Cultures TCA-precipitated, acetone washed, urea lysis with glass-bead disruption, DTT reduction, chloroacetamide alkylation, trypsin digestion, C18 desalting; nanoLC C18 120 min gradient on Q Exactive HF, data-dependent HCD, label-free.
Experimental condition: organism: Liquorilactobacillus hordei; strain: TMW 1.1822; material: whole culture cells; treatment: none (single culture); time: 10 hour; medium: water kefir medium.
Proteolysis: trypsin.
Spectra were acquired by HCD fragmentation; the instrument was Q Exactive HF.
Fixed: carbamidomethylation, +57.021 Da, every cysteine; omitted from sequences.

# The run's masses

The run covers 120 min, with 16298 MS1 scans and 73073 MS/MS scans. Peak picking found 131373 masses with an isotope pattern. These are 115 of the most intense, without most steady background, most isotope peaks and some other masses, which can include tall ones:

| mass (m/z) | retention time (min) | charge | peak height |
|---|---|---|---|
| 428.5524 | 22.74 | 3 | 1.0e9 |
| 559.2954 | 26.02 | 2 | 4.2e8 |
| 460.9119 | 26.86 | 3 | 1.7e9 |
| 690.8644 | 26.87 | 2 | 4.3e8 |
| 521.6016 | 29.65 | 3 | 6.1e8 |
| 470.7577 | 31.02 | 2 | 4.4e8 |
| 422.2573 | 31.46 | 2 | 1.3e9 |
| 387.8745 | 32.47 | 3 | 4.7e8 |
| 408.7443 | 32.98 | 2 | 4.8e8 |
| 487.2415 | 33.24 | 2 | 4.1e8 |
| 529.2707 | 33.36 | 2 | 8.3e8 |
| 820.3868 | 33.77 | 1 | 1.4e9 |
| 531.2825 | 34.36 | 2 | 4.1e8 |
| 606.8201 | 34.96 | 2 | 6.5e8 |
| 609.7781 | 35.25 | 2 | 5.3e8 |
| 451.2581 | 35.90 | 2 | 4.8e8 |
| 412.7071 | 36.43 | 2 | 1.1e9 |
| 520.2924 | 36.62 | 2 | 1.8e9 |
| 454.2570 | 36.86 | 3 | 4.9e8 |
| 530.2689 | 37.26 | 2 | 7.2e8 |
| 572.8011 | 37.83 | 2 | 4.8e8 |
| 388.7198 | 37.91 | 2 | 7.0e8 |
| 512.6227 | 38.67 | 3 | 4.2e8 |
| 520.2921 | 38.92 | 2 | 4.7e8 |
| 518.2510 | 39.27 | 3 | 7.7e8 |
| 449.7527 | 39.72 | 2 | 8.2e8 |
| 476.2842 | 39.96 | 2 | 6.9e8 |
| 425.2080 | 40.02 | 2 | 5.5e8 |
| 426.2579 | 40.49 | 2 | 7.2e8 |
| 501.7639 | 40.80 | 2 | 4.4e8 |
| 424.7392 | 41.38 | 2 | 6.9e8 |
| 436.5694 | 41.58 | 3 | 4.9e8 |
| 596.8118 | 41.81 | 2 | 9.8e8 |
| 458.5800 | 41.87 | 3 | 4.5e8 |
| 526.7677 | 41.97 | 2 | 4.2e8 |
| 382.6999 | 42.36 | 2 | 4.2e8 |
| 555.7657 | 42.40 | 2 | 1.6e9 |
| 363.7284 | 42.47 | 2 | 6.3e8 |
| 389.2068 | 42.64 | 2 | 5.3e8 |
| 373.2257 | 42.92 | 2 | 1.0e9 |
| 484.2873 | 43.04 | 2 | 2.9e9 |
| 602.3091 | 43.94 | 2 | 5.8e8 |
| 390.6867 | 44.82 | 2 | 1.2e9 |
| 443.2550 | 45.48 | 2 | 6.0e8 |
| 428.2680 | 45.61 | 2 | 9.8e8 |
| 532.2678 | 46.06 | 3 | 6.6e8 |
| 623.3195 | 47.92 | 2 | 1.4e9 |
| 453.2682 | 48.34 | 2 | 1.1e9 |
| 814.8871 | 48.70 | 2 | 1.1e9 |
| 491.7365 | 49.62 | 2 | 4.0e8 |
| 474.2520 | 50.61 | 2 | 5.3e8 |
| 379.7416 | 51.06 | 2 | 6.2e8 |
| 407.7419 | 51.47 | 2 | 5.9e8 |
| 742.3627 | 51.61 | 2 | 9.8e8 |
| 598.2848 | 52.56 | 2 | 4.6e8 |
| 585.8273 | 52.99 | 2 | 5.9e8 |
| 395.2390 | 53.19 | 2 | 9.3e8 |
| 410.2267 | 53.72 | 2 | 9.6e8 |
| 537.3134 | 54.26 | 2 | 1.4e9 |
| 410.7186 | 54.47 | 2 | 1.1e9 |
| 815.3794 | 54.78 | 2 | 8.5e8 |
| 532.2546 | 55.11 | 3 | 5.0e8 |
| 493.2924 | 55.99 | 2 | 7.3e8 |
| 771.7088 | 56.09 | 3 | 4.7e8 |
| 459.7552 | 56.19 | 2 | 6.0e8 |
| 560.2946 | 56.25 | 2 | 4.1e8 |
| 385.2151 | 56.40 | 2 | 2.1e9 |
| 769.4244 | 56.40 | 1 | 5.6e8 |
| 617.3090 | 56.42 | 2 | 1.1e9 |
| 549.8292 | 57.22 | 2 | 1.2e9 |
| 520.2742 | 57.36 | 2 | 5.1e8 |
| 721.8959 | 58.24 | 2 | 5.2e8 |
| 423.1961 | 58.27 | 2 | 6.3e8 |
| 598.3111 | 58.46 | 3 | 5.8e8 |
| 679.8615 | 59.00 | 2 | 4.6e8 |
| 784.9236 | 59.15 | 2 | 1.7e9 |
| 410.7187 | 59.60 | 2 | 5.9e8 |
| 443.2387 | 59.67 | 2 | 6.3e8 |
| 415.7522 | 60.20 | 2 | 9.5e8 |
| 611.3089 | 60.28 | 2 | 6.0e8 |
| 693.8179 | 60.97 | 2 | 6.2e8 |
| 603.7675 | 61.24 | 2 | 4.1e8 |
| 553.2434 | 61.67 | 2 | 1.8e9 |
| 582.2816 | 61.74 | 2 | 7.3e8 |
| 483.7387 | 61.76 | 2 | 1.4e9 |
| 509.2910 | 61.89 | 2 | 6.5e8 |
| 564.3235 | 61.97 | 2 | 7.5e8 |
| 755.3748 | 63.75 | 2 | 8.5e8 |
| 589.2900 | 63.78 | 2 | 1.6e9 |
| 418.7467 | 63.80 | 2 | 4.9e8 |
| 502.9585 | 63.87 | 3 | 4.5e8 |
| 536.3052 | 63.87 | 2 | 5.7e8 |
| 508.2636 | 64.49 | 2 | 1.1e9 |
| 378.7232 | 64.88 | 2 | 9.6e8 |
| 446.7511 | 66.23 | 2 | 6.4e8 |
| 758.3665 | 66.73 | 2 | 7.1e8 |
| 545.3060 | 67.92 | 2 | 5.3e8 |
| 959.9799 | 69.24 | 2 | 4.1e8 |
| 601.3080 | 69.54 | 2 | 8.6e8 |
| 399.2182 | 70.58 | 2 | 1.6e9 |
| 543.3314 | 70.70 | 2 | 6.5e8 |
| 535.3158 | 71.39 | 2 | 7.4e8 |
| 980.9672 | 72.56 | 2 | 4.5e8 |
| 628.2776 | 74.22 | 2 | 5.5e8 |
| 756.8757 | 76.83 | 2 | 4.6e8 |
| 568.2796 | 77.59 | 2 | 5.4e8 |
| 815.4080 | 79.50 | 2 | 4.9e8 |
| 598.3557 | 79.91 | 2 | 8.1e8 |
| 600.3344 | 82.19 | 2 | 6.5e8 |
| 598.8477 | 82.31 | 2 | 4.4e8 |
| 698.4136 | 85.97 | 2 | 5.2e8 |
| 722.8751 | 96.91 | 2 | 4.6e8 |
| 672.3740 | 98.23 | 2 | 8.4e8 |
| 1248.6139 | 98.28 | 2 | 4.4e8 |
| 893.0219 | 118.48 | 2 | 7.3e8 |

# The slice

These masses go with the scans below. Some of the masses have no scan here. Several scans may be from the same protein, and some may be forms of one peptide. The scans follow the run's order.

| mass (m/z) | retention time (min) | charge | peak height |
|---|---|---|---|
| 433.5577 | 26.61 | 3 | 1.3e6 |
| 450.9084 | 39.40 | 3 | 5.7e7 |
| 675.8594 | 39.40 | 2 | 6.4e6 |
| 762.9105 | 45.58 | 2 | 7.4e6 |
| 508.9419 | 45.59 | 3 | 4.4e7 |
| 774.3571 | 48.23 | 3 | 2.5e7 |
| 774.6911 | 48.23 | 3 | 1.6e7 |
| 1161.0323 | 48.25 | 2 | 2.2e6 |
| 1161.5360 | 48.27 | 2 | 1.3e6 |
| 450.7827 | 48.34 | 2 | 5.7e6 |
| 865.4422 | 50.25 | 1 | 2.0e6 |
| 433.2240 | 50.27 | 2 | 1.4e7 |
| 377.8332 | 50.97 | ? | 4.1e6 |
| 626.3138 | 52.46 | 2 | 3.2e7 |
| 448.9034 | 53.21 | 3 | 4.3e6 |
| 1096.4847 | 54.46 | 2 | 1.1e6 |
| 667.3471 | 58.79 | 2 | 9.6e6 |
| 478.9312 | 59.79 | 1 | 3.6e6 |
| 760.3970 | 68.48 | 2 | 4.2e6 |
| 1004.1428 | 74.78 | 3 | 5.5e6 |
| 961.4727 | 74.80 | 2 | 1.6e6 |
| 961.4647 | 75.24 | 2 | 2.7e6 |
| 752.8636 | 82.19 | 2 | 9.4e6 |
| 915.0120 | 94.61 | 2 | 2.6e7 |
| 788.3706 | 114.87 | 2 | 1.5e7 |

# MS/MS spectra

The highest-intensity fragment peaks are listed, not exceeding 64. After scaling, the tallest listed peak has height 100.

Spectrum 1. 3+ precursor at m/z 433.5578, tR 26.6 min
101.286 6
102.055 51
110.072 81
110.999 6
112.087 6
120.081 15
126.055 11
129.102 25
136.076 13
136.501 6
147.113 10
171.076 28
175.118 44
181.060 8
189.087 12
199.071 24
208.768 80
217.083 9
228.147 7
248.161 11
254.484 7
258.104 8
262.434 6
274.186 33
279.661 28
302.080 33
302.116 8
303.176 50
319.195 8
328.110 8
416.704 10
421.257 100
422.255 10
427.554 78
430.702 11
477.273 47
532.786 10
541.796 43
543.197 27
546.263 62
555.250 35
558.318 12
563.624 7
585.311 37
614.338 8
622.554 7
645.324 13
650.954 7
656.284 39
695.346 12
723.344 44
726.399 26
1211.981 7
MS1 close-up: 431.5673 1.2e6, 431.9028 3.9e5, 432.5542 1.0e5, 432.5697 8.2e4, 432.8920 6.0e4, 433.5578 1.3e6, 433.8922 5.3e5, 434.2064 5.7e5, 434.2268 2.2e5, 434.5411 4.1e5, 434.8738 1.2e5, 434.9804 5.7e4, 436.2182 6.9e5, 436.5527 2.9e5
First choice: ESEARPAHFVR
Posterior probability: 99%
Peak assignments: 102.055 a1, 110.072 immonium H, 112.087 immonium R-NH3, 120.081 immonium F, 175.118 y1, 189.087 a2, 199.071 b2-H2O, 217.083 b2, 228.147 internal-AR, 274.186 y2, 279.661 y4^2, 328.110 b3-H2O, 421.257 y3, 427.554 prec-H2O^3, 430.702 b8-H2O^2, 477.273 y8^2, 532.786 y9-H2O^2, 541.796 y9^2, 555.250 b5-H2O, 558.318 y4, 585.311 y10^2, 723.344 b7-H2O, 726.399 y6

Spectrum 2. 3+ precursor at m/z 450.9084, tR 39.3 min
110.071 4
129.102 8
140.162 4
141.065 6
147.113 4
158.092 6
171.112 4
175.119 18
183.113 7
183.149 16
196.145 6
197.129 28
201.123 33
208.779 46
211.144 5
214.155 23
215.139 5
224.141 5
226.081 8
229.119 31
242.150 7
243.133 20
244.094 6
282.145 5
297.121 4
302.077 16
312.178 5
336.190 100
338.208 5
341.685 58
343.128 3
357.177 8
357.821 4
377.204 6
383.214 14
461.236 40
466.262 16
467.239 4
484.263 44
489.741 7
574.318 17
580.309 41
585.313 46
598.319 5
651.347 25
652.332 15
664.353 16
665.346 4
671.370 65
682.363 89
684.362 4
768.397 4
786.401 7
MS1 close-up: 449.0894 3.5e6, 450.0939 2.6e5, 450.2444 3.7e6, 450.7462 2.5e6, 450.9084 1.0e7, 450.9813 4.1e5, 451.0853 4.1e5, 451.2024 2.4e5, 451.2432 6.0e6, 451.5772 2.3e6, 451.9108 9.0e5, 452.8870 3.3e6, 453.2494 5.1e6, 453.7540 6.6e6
First choice: QLLENAPTTAHR
Posterior probability: 99%
Peak assignments: 110.071 immonium H, 158.092 y1-NH3, 175.119 y1, 214.155 a2, 215.139 internal-LE-CO, 224.141 b2-H2O, 226.081 internal-EN-H2O, 242.150 b2, 243.133 internal-LE, 244.094 internal-EN, 312.178 y2, 338.208 b3-NH3, 341.685 y6^2, 357.177 internal-LEN, 377.204 y7^2, 383.214 y3, 466.262 b4-H2O, 467.239 y4-NH3, 484.263 y4, 489.741 y9-H2O^2, 580.309 b5-H2O, 585.313 y5, 598.319 b5, 651.347 b6-H2O, 652.332 b6-NH3, 664.353 y6-H2O, 682.363 y6

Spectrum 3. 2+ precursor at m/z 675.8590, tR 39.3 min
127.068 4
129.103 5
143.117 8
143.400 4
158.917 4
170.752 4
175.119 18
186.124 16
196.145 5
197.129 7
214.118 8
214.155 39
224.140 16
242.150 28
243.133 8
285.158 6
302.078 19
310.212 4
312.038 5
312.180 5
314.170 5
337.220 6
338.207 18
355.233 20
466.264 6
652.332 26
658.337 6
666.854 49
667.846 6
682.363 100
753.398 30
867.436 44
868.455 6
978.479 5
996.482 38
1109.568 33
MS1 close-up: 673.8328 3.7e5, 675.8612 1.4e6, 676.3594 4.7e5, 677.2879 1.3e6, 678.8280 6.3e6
Same neutral mass as scan 2, in a different charge state and at about the same time. The peaks in common include scan 2's b2, y1, y2 and y6.
First choice: QLLENAPTTAHR
Posterior probability: 99%
Peak assignments: 175.119 y1, 214.155 a2, 224.140 b2-H2O, 242.150 b2, 243.133 internal-LE, 312.180 y2, 337.220 b3-H2O, 338.207 b3-NH3, 355.233 b3, 466.264 b4-H2O, 652.332 b6-NH3, 666.854 prec-H2O^2, 682.363 y6, 753.398 y7, 867.436 y8, 978.479 y9-H2O, 996.482 y9, 1109.568 y10

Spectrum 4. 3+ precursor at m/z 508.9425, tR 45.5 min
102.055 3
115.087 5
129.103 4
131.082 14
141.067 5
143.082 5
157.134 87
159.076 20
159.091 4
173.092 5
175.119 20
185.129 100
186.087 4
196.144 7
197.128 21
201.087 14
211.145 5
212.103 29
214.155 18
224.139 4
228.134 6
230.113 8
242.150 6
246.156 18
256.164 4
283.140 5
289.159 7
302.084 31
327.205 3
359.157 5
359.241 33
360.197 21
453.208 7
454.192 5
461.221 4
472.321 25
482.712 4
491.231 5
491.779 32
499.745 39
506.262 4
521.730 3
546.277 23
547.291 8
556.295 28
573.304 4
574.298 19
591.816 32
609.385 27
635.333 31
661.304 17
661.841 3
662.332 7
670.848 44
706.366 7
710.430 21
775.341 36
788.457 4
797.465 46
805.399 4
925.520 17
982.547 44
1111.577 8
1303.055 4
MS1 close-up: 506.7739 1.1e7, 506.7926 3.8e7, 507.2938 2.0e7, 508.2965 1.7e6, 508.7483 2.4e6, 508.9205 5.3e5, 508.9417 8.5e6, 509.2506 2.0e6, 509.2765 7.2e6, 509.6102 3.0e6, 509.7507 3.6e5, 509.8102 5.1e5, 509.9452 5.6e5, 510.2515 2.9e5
First choice: LAASAEGQSTHILAR
Posterior probability: 99%
Peak assignments: 102.055 immonium E, 115.087 internal-AA-CO, 131.082 internal-AS-CO, 141.067 internal-AS-H2O, 143.082 internal-AA, 157.134 a2, 159.076 internal-AS, 173.092 internal-AE-CO, 175.119 y1, 185.129 b2, 186.087 internal-GQ, 201.087 internal-AE, 212.103 internal-AAS-H2O, 230.113 internal-AAS, 246.156 y2, 256.164 b3, 359.157 internal-ASAE, 359.241 y3, 472.321 y4, 491.779 y9^2, 547.291 y10-H2O^2, 556.295 y10^2, 591.816 y11^2, 609.385 y5, 635.333 y12^2, 661.841 y13-H2O^2, 662.332 y13-NH3^2, 670.848 y13^2, 706.366 y14^2, 710.430 y6, 797.465 y7, 925.520 y8, 982.547 y9, 1111.577 y10

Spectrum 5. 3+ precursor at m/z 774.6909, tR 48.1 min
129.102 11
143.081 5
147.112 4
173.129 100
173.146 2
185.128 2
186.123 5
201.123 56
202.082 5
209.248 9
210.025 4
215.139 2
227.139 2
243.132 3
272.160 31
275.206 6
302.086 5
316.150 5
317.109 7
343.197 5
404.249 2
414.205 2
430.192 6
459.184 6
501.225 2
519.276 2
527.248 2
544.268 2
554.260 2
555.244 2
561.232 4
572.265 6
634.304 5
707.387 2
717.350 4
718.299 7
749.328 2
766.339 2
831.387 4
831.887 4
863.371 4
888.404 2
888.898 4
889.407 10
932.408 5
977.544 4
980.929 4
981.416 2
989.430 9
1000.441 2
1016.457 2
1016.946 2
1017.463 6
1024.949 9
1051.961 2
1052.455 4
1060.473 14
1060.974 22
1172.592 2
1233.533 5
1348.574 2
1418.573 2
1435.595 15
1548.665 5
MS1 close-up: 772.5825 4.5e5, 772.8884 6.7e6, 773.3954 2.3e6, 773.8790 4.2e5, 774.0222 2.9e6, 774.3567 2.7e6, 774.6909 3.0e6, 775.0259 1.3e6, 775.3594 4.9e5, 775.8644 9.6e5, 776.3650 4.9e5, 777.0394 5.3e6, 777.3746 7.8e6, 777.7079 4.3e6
First choice: SLAANSDIISDNQQNDDDEKK isolated at M+2
Posterior probability: 99%
Peak assignments: 129.102 y1-H2O, 143.081 internal-AA, 147.112 y1, 173.129 a2, 185.128 internal-LA, 201.123 b2, 202.082 internal-NS, 272.160 b3, 275.206 y2, 316.150 internal-SDI, 317.109 internal-NSD, 343.197 b4, 404.249 y3, 430.192 internal-NSDI, 519.276 y4, 527.248 b6-NH3, 544.268 b6, 634.304 y5, 718.299 y12^2, 749.328 y6, 766.339 y13-NH3^2, 831.387 y14^2, 831.887 y14^2 isotope, 863.371 y7, 888.898 y15^2, 889.407 y15^2 isotope, 932.408 y16^2, 980.929 y17-NH3^2, 989.430 y17^2, 1024.949 y18^2, 1051.961 y19-NH3^2, 1052.455 y19-NH3^2 isotope, 1060.473 y19^2, 1060.974 y19^2 isotope, 1233.533 y10, 1348.574 y11, 1418.573 y12-NH3, 1435.595 y12, 1548.665 y13

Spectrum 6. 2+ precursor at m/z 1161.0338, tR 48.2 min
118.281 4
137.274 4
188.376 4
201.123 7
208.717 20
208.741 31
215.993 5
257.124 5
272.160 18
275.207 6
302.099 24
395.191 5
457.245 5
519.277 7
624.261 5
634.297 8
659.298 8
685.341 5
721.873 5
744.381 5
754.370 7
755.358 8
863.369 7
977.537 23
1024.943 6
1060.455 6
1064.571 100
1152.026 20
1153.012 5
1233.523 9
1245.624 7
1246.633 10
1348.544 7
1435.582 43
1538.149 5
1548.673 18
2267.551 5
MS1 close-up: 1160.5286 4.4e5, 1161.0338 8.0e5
First choice: SLAANSDIISDNQQNDDDEKK isolated at M+1
Posterior probability: 99%
Peak assignments: 201.123 b2, 257.124 internal-QQ, 272.160 b3, 275.207 y2, 457.245 b5, 519.277 y4, 634.297 y5, 659.298 b7, 754.370 b8-H2O, 755.358 b8-NH3, 863.369 y7, 1024.943 y18^2, 1060.455 y19^2, 1152.026 prec-NH3^2, 1233.523 y10, 1348.544 y11, 1435.582 y12, 1548.673 y13

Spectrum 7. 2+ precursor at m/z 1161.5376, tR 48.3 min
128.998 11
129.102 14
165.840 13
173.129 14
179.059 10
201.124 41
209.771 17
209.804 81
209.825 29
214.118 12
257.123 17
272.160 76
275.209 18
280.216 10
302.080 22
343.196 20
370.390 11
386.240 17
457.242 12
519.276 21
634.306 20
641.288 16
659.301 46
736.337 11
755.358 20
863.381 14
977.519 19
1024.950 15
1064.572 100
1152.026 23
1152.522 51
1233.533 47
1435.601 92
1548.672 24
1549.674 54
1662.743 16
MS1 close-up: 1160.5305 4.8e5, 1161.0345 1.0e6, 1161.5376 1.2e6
First choice: SLAANSDIISDNQQNDDDEKK isolated at M+2
Posterior probability: 99%
Peak assignments: 129.102 y1-H2O, 173.129 a2, 201.124 b2, 257.123 internal-QQ, 272.160 b3, 275.209 y2, 343.196 b4, 386.240 y3-H2O, 457.242 b5, 519.276 y4, 634.306 y5, 641.288 b7-H2O, 659.301 b7, 755.358 b8-NH3, 863.381 y7, 1024.950 y18^2, 1152.026 prec-NH3^2, 1152.522 prec-NH3^2 isotope, 1233.533 y10, 1435.601 y12, 1548.672 y13, 1549.674 y13 isotope

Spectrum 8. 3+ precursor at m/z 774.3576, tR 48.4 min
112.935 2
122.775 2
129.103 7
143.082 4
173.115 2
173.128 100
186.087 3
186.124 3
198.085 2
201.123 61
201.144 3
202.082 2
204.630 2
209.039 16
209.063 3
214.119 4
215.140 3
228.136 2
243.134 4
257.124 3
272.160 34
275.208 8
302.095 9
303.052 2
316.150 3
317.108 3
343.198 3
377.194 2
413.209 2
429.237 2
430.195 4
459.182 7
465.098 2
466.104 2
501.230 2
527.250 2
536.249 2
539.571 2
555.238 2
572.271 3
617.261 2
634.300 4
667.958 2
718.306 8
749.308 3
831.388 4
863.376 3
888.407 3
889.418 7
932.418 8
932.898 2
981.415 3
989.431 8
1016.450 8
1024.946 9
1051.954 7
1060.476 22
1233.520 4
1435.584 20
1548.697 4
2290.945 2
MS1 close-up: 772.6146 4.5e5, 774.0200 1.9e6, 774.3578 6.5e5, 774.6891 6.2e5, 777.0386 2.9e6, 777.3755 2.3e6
First choice: SLAANSDIISDNQQNDDDEKK isolated at M+1
Posterior probability: 99%
Peak assignments: 129.103 y1-H2O, 143.082 internal-AA, 173.128 a2, 186.087 internal-AN, 201.123 b2, 202.082 internal-NS, 257.124 internal-QQ, 272.160 b3, 275.208 y2, 316.150 internal-SDI, 317.108 internal-NSD, 343.198 b4, 429.237 internal-SDII, 430.195 internal-NSDI, 527.250 b6-NH3, 617.261 y10^2, 634.300 y5, 718.306 y12^2, 831.388 y14^2, 863.376 y7, 932.418 y16^2, 989.431 y17^2, 1016.450 y18-NH3^2, 1024.946 y18^2, 1051.954 y19-NH3^2, 1060.476 y19^2, 1233.520 y10, 1435.584 y12, 1548.697 y13

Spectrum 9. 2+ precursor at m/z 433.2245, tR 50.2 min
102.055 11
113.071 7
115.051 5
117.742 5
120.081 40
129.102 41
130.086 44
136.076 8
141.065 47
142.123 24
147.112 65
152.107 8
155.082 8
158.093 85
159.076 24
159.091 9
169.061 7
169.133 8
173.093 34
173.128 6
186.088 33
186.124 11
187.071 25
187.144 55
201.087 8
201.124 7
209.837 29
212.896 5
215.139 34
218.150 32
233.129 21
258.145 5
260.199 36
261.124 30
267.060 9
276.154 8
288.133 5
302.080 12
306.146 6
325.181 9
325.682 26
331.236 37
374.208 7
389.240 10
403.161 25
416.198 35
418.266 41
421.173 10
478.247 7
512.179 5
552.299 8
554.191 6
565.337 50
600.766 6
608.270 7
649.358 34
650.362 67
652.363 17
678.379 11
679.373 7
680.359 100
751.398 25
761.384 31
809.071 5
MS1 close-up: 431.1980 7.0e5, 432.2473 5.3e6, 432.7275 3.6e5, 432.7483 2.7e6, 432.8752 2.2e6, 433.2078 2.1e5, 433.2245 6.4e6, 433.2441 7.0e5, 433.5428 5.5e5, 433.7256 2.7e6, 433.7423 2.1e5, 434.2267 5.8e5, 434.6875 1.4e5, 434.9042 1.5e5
First choice: NADFSALK
Posterior probability: 99%
Peak assignments: 120.081 immonium F, 129.102 y1-H2O, 130.086 y1-NH3, 147.112 y1, 158.093 a2, 169.061 b2-NH3, 186.088 b2, 201.124 y4-NH3^2, 260.199 y2, 288.133 internal-FSA-H2O, 306.146 internal-FSA, 331.236 y3, 418.266 y4, 421.173 internal-ADFS, 565.337 y5, 680.359 y6, 751.398 y7

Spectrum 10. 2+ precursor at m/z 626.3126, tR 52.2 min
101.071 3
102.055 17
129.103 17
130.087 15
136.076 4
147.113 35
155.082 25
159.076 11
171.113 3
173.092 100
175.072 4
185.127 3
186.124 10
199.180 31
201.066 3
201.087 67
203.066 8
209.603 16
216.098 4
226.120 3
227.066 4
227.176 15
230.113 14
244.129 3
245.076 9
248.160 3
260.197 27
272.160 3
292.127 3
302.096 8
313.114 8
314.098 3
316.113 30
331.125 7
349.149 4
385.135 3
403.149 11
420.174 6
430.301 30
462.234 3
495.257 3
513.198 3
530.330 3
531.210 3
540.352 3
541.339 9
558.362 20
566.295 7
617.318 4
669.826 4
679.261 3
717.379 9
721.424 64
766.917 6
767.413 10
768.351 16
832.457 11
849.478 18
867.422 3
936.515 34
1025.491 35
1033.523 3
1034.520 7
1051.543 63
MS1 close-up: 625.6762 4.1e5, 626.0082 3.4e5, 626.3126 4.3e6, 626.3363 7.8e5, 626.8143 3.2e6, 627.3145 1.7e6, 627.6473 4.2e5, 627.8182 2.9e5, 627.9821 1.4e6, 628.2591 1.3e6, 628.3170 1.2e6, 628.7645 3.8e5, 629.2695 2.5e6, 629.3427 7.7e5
First choice: AEDSQYQGIIK
Posterior probability: 99%
Peak assignments: 101.071 immonium Q, 102.055 immonium E, 129.103 y1-H2O, 130.087 y1-NH3, 136.076 immonium Y, 147.113 y1, 171.113 internal-GI, 173.092 a2, 175.072 internal-DS-CO, 199.180 internal-II-CO, 201.087 b2, 203.066 internal-DS, 216.098 internal-SQ, 227.066 internal-ED-H2O, 227.176 internal-II, 245.076 internal-ED, 260.197 y2, 292.127 internal-QY, 313.114 internal-DSQ-H2O, 316.113 b3, 331.125 internal-DSQ, 349.149 internal-YQG, 385.135 b4-H2O, 403.149 b4, 430.301 y4, 462.234 internal-YQGI, 513.198 b5-H2O, 531.210 b5, 541.339 y5-NH3, 558.362 y5, 721.424 y6, 832.457 y7-NH3, 849.478 y7, 936.515 y8, 1033.523 y9-H2O, 1034.520 y9-NH3, 1051.543 y9

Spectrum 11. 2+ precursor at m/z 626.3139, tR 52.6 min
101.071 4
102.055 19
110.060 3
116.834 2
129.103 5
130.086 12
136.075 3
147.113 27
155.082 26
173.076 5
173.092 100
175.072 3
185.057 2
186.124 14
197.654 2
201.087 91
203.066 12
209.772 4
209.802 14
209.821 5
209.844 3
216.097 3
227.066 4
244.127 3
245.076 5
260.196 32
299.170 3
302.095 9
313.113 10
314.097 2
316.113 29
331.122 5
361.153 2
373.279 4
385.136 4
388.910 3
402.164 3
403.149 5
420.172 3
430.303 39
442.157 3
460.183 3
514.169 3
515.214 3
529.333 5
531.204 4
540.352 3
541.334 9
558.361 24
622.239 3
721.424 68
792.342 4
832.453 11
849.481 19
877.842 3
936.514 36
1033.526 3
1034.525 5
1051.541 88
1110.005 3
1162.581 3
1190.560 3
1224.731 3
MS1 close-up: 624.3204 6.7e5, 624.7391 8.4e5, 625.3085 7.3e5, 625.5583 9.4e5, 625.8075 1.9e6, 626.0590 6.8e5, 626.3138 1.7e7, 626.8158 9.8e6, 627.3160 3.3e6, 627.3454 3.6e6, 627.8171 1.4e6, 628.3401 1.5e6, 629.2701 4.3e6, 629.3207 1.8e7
The same precursor as scan 10 and at about the same time. Shared peaks include that scan's y1, y2, y4, y5, y6, y7, y8 and y9.
First choice: AEDSQYQGIIK
Posterior probability: 99%
Peak assignments: 101.071 immonium Q, 102.055 immonium E, 129.103 y1-H2O, 130.086 y1-NH3, 136.075 immonium Y, 147.113 y1, 173.092 a2, 175.072 internal-DS-CO, 185.057 internal-DS-H2O, 201.087 b2, 203.066 internal-DS, 216.097 internal-SQ, 227.066 internal-ED-H2O, 245.076 internal-ED, 260.196 y2, 299.170 internal-QGI, 313.113 internal-DSQ-H2O, 316.113 b3, 331.122 internal-DSQ, 373.279 y3, 385.136 b4-H2O, 403.149 b4, 430.303 y4, 531.204 b5, 541.334 y5-NH3, 558.361 y5, 721.424 y6, 832.453 y7-NH3, 849.481 y7, 936.514 y8, 1033.526 y9-H2O, 1051.541 y9, 1162.581 y10-H2O

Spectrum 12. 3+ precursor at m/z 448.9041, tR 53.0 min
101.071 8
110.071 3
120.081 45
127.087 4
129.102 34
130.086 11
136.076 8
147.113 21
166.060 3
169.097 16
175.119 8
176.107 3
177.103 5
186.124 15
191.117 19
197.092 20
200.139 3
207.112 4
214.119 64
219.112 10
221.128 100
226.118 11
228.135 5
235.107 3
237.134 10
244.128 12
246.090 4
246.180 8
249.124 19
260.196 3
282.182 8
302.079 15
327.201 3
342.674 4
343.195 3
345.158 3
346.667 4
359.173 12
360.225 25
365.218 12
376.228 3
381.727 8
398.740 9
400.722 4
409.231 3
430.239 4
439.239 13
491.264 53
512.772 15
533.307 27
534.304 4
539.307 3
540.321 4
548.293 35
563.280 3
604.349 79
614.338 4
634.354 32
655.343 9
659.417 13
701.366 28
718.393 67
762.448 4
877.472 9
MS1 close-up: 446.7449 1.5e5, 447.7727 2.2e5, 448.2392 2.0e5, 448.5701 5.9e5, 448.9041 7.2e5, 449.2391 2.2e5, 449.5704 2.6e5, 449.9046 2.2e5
First choice: TFAFDKTGTVTR isolated at M+1
Posterior probability: 99%
Peak assignments: 120.081 immonium F, 175.119 y1, 221.128 a2, 249.124 b2, 381.727 y7^2, 430.239 y8-H2O^2, 439.239 y8^2, 512.772 y9^2, 533.307 y5, 548.293 y10^2, 634.354 y6, 762.448 y7, 877.472 y8

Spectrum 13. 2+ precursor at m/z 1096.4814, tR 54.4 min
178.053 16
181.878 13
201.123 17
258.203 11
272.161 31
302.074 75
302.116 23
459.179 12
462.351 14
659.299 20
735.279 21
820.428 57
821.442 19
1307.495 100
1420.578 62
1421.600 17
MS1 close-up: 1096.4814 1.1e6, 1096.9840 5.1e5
First choice: SLAANSDIISDNQQNDDDEK
Posterior probability: 90%
Peak assignments: 201.123 b2, 272.161 b3, 659.299 b7, 735.279 y6, 1307.495 y11, 1420.578 y12

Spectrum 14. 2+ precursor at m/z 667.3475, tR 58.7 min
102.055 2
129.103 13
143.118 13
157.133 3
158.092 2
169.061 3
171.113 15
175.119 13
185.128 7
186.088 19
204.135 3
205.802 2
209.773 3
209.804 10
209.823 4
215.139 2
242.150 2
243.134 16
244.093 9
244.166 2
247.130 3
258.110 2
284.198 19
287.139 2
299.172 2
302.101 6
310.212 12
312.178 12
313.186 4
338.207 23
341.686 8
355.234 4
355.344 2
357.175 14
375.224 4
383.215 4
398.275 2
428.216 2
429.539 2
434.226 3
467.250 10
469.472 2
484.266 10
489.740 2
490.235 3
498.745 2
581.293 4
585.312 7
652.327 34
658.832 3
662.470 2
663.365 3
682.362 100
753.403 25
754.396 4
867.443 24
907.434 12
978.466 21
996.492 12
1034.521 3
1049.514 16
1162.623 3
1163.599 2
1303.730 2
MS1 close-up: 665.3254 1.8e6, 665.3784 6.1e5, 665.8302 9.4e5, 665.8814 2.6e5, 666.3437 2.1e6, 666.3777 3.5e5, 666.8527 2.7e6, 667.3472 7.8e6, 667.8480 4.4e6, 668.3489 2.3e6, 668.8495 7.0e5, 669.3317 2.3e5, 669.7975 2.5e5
Compared with scan 2, this peptide measures about 17.02 Da lighter. Recurring here: that scan's y1, y2, y3, y4, y5, y6 and y6^2. Shifted by that mass: scan 2's b5 to 581.293.
First choice: [Gln->pyro-Glu]-QLLENAPTTAHR
Posterior probability: 99%
Peak assignments: 102.055 immonium E, 158.092 y1-NH3, 175.119 y1, 186.088 internal-NA, 215.139 internal-LE-CO, 243.134 internal-LE, 244.093 internal-EN, 310.212 a3, 312.178 y2, 338.207 b3, 341.686 y6^2, 357.175 internal-LEN, 383.215 y3, 428.216 internal-LENA, 434.226 y8^2, 467.250 b4, 484.266 y4, 489.740 y9-H2O^2, 490.235 y9-NH3^2, 498.745 y9^2, 581.293 b5, 585.312 y5, 652.327 b6, 658.832 prec-NH3^2, 682.362 y6, 753.403 y7, 867.443 y8, 978.466 y9-H2O, 996.492 y9

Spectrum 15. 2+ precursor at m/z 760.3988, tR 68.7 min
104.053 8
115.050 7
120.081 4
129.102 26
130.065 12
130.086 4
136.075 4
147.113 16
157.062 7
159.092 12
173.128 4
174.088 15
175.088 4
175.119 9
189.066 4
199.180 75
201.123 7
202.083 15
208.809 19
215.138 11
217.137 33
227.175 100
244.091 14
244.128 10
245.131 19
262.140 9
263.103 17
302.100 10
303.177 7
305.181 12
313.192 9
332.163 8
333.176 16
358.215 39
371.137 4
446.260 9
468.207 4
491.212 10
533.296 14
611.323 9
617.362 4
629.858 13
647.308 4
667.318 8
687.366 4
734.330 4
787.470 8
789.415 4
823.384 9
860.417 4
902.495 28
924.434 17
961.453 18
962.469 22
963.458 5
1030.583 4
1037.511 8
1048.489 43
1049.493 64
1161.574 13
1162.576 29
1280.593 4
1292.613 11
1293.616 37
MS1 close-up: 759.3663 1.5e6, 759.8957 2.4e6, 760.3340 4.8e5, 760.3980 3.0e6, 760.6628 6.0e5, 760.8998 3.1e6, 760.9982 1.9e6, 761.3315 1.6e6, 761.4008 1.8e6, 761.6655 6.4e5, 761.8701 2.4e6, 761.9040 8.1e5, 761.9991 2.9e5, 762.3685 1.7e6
First choice: LIMISGDQQSIADK isolated at M+1
Posterior probability: 99%
Peak assignments: 104.053 immonium M, 129.102 y1-H2O, 130.086 y1-NH3, 147.113 y1, 199.180 a2, 227.175 b2, 244.128 y2-H2O, 262.140 y2, 332.163 internal-MIS, 333.176 y3, 358.215 b3, 446.260 y4, 533.296 y5, 789.415 y7, 961.453 y9, 1048.489 y10, 1049.493 y10 isotope, 1161.574 y11, 1162.576 y11 isotope, 1292.613 y12, 1293.616 y12 isotope

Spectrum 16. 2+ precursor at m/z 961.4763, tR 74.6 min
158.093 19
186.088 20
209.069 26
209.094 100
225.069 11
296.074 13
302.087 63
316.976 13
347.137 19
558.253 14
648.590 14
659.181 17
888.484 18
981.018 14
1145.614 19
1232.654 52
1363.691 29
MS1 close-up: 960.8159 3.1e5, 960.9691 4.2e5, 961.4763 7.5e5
First choice: NAGSDIMSGTVNGDAALTVK isolated at M+1
Posterior probability: 90%
Peak assignments: 158.093 a2, 186.088 b2, 558.253 b6, 888.484 y9, 1145.614 y12, 1232.654 y13, 1363.691 y14

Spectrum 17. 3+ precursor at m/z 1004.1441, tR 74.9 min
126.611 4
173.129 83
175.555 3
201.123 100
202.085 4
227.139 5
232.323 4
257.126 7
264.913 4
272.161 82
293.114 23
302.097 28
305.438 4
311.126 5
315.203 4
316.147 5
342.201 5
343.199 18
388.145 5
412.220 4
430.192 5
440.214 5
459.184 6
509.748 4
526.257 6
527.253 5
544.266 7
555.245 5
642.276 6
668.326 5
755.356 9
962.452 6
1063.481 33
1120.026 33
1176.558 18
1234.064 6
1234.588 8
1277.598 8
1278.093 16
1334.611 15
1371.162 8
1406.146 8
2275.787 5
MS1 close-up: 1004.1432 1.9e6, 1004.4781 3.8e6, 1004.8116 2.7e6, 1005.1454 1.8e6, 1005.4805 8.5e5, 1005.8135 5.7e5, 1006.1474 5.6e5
First choice: SLAANSDIISDNQQNDDDEKKSVIVEY
Posterior probability: 90%
Peak assignments: 173.129 a2, 201.123 b2, 202.085 internal-NS, 257.126 internal-QQ, 272.161 b3, 293.114 y2-H2O, 311.126 y2, 315.203 a4, 342.201 internal-DII, 343.199 b4, 388.145 internal-ANSD, 430.192 internal-NSDI, 440.214 b5-NH3, 526.257 b6-H2O, 527.253 b6-NH3, 544.266 b6, 642.276 b7-NH3, 755.356 b8-NH3, 962.452 y16^2, 1063.481 y18^2, 1120.026 y19^2, 1176.558 y20^2, 1234.064 y21^2, 1277.598 y22^2, 1278.093 y22^2 isotope, 1334.611 y23^2, 1406.146 b26-H2O^2

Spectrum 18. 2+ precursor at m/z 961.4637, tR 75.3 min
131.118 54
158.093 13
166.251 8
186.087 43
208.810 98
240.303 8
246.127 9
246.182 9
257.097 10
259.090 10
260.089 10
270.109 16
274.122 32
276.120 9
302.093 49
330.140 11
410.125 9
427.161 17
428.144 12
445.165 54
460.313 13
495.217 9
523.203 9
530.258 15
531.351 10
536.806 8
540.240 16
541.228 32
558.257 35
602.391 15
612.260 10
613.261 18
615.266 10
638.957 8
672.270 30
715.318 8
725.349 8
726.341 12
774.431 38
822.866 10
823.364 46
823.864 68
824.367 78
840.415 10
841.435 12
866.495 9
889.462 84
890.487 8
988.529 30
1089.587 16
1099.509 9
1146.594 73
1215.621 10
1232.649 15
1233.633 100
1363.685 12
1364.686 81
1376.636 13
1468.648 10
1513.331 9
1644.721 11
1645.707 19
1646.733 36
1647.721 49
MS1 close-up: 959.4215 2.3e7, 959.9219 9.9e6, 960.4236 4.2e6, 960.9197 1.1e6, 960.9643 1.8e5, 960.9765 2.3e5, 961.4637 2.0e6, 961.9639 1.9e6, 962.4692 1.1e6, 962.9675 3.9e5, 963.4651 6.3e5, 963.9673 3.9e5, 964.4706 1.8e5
First choice: NAGSDIMSGTVN[Deamidated]GDAALTVK
Posterior probability: 99%
Peak assignments: 158.093 a2, 186.087 b2, 246.182 y2, 260.089 internal-GSD, 330.140 b4, 427.161 b5-H2O, 428.144 b5-NH3, 445.165 b5, 460.313 y4, 530.258 a6, 531.351 y5, 540.240 b6-H2O, 541.228 b6-NH3, 558.257 b6, 602.391 y6, 672.270 b7-NH3, 774.431 y8, 840.415 y17^2, 889.462 y9, 988.529 y10, 1089.587 y11, 1146.594 y12, 1215.621 y13-H2O, 1233.633 y13, 1364.686 y14

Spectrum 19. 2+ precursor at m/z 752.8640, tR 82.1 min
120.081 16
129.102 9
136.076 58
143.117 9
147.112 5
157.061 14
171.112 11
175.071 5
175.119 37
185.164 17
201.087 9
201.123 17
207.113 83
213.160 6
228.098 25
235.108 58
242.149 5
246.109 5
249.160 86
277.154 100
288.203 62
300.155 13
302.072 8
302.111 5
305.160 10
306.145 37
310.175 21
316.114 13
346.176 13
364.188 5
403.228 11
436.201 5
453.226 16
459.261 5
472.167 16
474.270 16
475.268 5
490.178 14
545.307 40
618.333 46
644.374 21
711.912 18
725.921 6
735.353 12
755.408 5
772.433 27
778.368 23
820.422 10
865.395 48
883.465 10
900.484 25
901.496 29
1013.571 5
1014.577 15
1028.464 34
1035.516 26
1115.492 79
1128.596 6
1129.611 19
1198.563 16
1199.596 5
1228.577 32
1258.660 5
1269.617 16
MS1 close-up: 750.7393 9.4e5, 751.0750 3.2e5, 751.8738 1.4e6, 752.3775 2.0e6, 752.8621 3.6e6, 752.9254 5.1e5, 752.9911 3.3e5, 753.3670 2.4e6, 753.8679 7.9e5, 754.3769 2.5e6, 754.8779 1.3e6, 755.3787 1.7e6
First choice: SFAYSQTYFVYK isolated at M+1
Posterior probability: 99%
Peak assignments: 120.081 immonium F, 129.102 y1-H2O, 136.076 immonium Y, 147.112 y1, 207.113 a2, 235.108 b2, 306.145 b3, 310.175 y2, 820.422 y6, 1035.516 y8, 1198.563 y9, 1269.617 y10

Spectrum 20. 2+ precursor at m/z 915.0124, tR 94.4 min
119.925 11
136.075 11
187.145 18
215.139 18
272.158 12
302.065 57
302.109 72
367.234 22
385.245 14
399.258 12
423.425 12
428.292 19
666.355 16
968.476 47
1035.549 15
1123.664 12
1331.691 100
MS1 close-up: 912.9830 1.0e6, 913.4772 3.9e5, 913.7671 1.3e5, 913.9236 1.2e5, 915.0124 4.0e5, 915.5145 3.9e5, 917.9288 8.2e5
First choice: VATILPQAGFSQDQLLK
Posterior probability: 90%
Peak assignments: 272.158 b3, 367.234 b4-H2O, 385.245 b4, 399.258 internal-ATIL, 666.355 y12^2, 1035.549 y9, 1331.691 y12

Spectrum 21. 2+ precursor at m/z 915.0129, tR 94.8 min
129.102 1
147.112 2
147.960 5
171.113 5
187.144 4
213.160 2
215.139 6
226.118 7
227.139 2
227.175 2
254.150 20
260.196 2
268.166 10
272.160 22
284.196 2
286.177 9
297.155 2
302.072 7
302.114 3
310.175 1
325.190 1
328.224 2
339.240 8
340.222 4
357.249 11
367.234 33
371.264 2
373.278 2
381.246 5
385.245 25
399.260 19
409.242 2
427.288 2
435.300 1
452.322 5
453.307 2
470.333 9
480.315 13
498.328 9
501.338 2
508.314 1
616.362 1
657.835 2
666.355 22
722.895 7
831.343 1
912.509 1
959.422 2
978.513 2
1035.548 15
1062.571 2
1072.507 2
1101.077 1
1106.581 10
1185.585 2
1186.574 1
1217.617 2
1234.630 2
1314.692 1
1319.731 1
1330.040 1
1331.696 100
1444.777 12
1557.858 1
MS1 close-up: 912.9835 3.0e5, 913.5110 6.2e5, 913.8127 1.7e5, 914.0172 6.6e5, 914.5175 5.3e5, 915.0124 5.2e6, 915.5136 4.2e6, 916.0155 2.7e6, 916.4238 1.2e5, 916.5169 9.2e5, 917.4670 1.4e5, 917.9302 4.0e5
The same precursor as scan 20 and at about the same time. Shared peaks include scan 20's b3, b4, y9, y12 and y12^2.
First choice: VATILPQAGFSQDQLLK
Posterior probability: 99%
Peak assignments: 129.102 y1-H2O, 147.112 y1, 171.113 b2, 187.144 internal-TI-CO, 215.139 internal-TI, 226.118 internal-PQ, 227.175 internal-IL, 254.150 b3-H2O, 260.196 y2, 268.166 internal-ATI-H2O, 272.160 b3, 286.177 internal-ATI, 297.155 internal-PQA, 328.224 internal-TIL, 357.249 a4, 367.234 b4-H2O, 373.278 y3, 385.245 b4, 399.260 internal-ATIL, 470.333 a5, 480.315 b5-H2O, 498.328 b5, 501.338 y4, 616.362 y5, 657.835 y12-NH3^2, 666.355 y12^2, 722.895 y13^2, 978.513 y8, 1035.548 y9, 1106.581 y10, 1217.617 y11-NH3, 1234.630 y11, 1331.696 y12, 1444.777 y13, 1557.858 y14

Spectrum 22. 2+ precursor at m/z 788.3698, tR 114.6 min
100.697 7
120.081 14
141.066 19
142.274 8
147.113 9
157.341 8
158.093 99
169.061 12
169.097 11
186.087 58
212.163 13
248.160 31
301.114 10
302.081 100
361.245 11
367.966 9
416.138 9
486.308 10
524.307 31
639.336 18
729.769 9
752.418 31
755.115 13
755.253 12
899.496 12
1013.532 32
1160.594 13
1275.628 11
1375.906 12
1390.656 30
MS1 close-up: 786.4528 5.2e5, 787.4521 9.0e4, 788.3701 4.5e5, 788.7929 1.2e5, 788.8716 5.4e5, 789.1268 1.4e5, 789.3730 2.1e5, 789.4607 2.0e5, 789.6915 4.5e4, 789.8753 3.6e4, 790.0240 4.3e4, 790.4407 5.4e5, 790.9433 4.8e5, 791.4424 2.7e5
First choice: NADDFNFLDYITK
Posterior probability: 99%
Peak assignments: 120.081 immonium F, 147.113 y1, 158.093 a2, 169.061 b2-NH3, 186.087 b2, 248.160 y2, 301.114 b3, 361.245 y3, 416.138 b4, 524.307 y4, 639.336 y5, 752.418 y6, 899.496 y7, 1013.532 y8, 1160.594 y9, 1275.628 y10, 1390.656 y11

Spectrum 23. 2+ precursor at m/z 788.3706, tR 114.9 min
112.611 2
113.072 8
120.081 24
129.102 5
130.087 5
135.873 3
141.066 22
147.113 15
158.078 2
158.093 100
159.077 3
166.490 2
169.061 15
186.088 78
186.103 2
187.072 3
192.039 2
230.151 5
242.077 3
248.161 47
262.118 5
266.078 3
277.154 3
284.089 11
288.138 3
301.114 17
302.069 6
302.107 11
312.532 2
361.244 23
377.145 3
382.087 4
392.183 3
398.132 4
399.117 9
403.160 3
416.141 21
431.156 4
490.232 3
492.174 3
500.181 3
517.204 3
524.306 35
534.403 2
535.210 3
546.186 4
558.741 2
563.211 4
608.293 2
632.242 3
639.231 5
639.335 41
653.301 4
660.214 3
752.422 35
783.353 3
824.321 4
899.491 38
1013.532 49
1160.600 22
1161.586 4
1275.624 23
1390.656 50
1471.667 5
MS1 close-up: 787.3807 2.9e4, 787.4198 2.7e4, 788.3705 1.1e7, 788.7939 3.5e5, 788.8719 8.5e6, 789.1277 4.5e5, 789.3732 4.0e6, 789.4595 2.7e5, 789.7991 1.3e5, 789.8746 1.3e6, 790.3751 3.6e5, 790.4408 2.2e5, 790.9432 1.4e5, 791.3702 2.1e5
The same precursor as scan 22 and at about the same time. The peaks in common include scan 22's y4, y5, y6, y7, y8, y9, y10 and y11.
First choice: NADDFNFLDYITK
Posterior probability: 99%
Peak assignments: 120.081 immonium F, 129.102 y1-H2O, 130.087 y1-NH3, 147.113 y1, 158.093 a2, 159.077 internal-AD-CO, 169.061 b2-NH3, 186.088 b2, 187.072 internal-AD, 230.151 y2-H2O, 248.161 y2, 262.118 internal-FN, 277.154 internal-YI, 284.089 b3-NH3, 301.114 b3, 361.244 y3, 377.145 internal-DFN, 392.183 internal-LDY, 398.132 b4-H2O, 399.117 b4-NH3, 416.141 b4, 490.232 internal-NFLD, 492.174 internal-DDFN, 524.306 y4, 546.186 b5-NH3, 563.211 b5, 639.335 y5, 752.422 y6, 824.321 b7, 899.491 y7, 1013.532 y8, 1160.600 y9, 1275.624 y10, 1390.656 y11

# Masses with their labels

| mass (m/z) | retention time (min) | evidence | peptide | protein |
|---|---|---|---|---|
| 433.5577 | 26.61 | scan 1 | ESEARPAHFVR | Cd(2+)-exporting ATPase (A0A3S6QSM5) |
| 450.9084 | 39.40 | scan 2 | QLLENAPTTAHR | Cd(2+)-exporting ATPase (A0A3S6QSM5) |
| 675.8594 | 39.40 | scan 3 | QLLENAPTTAHR | Cd(2+)-exporting ATPase (A0A3S6QSM5) |
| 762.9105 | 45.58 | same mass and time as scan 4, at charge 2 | LAASAEGQSTHILAR | Cd(2+)-exporting ATPase (A0A3S6QSM5) |
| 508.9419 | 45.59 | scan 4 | LAASAEGQSTHILAR | Cd(2+)-exporting ATPase (A0A3S6QSM5) |
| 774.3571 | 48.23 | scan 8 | SLAANSDIISDNQQNDDDEKK isolated at M+1 | Integral membrane protein (A0A3S6QSG4) |
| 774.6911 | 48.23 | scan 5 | SLAANSDIISDNQQNDDDEKK isolated at M+2 | Integral membrane protein (A0A3S6QSG4) |
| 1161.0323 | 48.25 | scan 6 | SLAANSDIISDNQQNDDDEKK isolated at M+1 | Integral membrane protein (A0A3S6QSG4) |
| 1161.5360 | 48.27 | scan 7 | SLAANSDIISDNQQNDDDEKK isolated at M+2 | Integral membrane protein (A0A3S6QSG4) |
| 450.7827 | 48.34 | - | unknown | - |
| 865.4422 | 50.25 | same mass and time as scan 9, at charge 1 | NADFSALK | Integral membrane protein (A0A3S6QSG4) |
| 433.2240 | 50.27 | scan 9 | NADFSALK | Integral membrane protein (A0A3S6QSG4) |
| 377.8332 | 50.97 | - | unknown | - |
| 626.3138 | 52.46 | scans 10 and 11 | AEDSQYQGIIK | Cd(2+)-exporting ATPase (A0A3S6QSM5) |
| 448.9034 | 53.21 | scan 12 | TFAFDKTGTVTR isolated at M+1 | Cd(2+)-exporting ATPase (A0A3S6QSM5) |
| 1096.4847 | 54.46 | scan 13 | SLAANSDIISDNQQNDDDEK | Integral membrane protein (A0A3S6QSG4) |
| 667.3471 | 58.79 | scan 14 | [Gln->pyro-Glu]-QLLENAPTTAHR | Cd(2+)-exporting ATPase (A0A3S6QSM5) |
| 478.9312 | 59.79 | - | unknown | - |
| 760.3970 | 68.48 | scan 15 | LIMISGDQQSIADK isolated at M+1 | Cd(2+)-exporting ATPase (A0A3S6QSM5) |
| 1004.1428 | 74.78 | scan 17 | SLAANSDIISDNQQNDDDEKKSVIVEY | Integral membrane protein (A0A3S6QSG4) |
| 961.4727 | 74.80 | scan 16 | NAGSDIMSGTVNGDAALTVK isolated at M+1 | Cd(2+)-exporting ATPase (A0A3S6QSM5) |
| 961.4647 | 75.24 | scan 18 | NAGSDIMSGTVN[Deamidated]GDAALTVK | Cd(2+)-exporting ATPase (A0A3S6QSM5) |
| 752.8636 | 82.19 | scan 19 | SFAYSQTYFVYK isolated at M+1 | Integral membrane protein (A0A3S6QSG4) |
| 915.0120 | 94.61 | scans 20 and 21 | VATILPQAGFSQDQLLK | Cd(2+)-exporting ATPase (A0A3S6QSM5) |
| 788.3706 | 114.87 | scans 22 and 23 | NADDFNFLDYITK | Integral membrane protein (A0A3S6QSG4) |

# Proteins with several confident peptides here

- Scans 1, 2, 3, 4, 10, 11, 12, 14, 15, 16, 18, 20 and 21: 8 peptides of Cd(2+)-exporting ATPase (BSQ49_12550, A0A3S6QSM5, Liquorilactobacillus hordei). These scans cover residues 107-118, 174-193, 198-208, 212-222, 300-311, 316-347 and 437-450 of its 608 residues.
- Scans 5, 6, 7, 8, 9, 13, 17, 19, 22 and 23: 6 peptides of Integral membrane protein (BSQ49_11130, A0A3S6QSG4, Liquorilactobacillus hordei). These scans cover residues 105-112, 152-163, 170-182 and 233-259 of its 259 residues.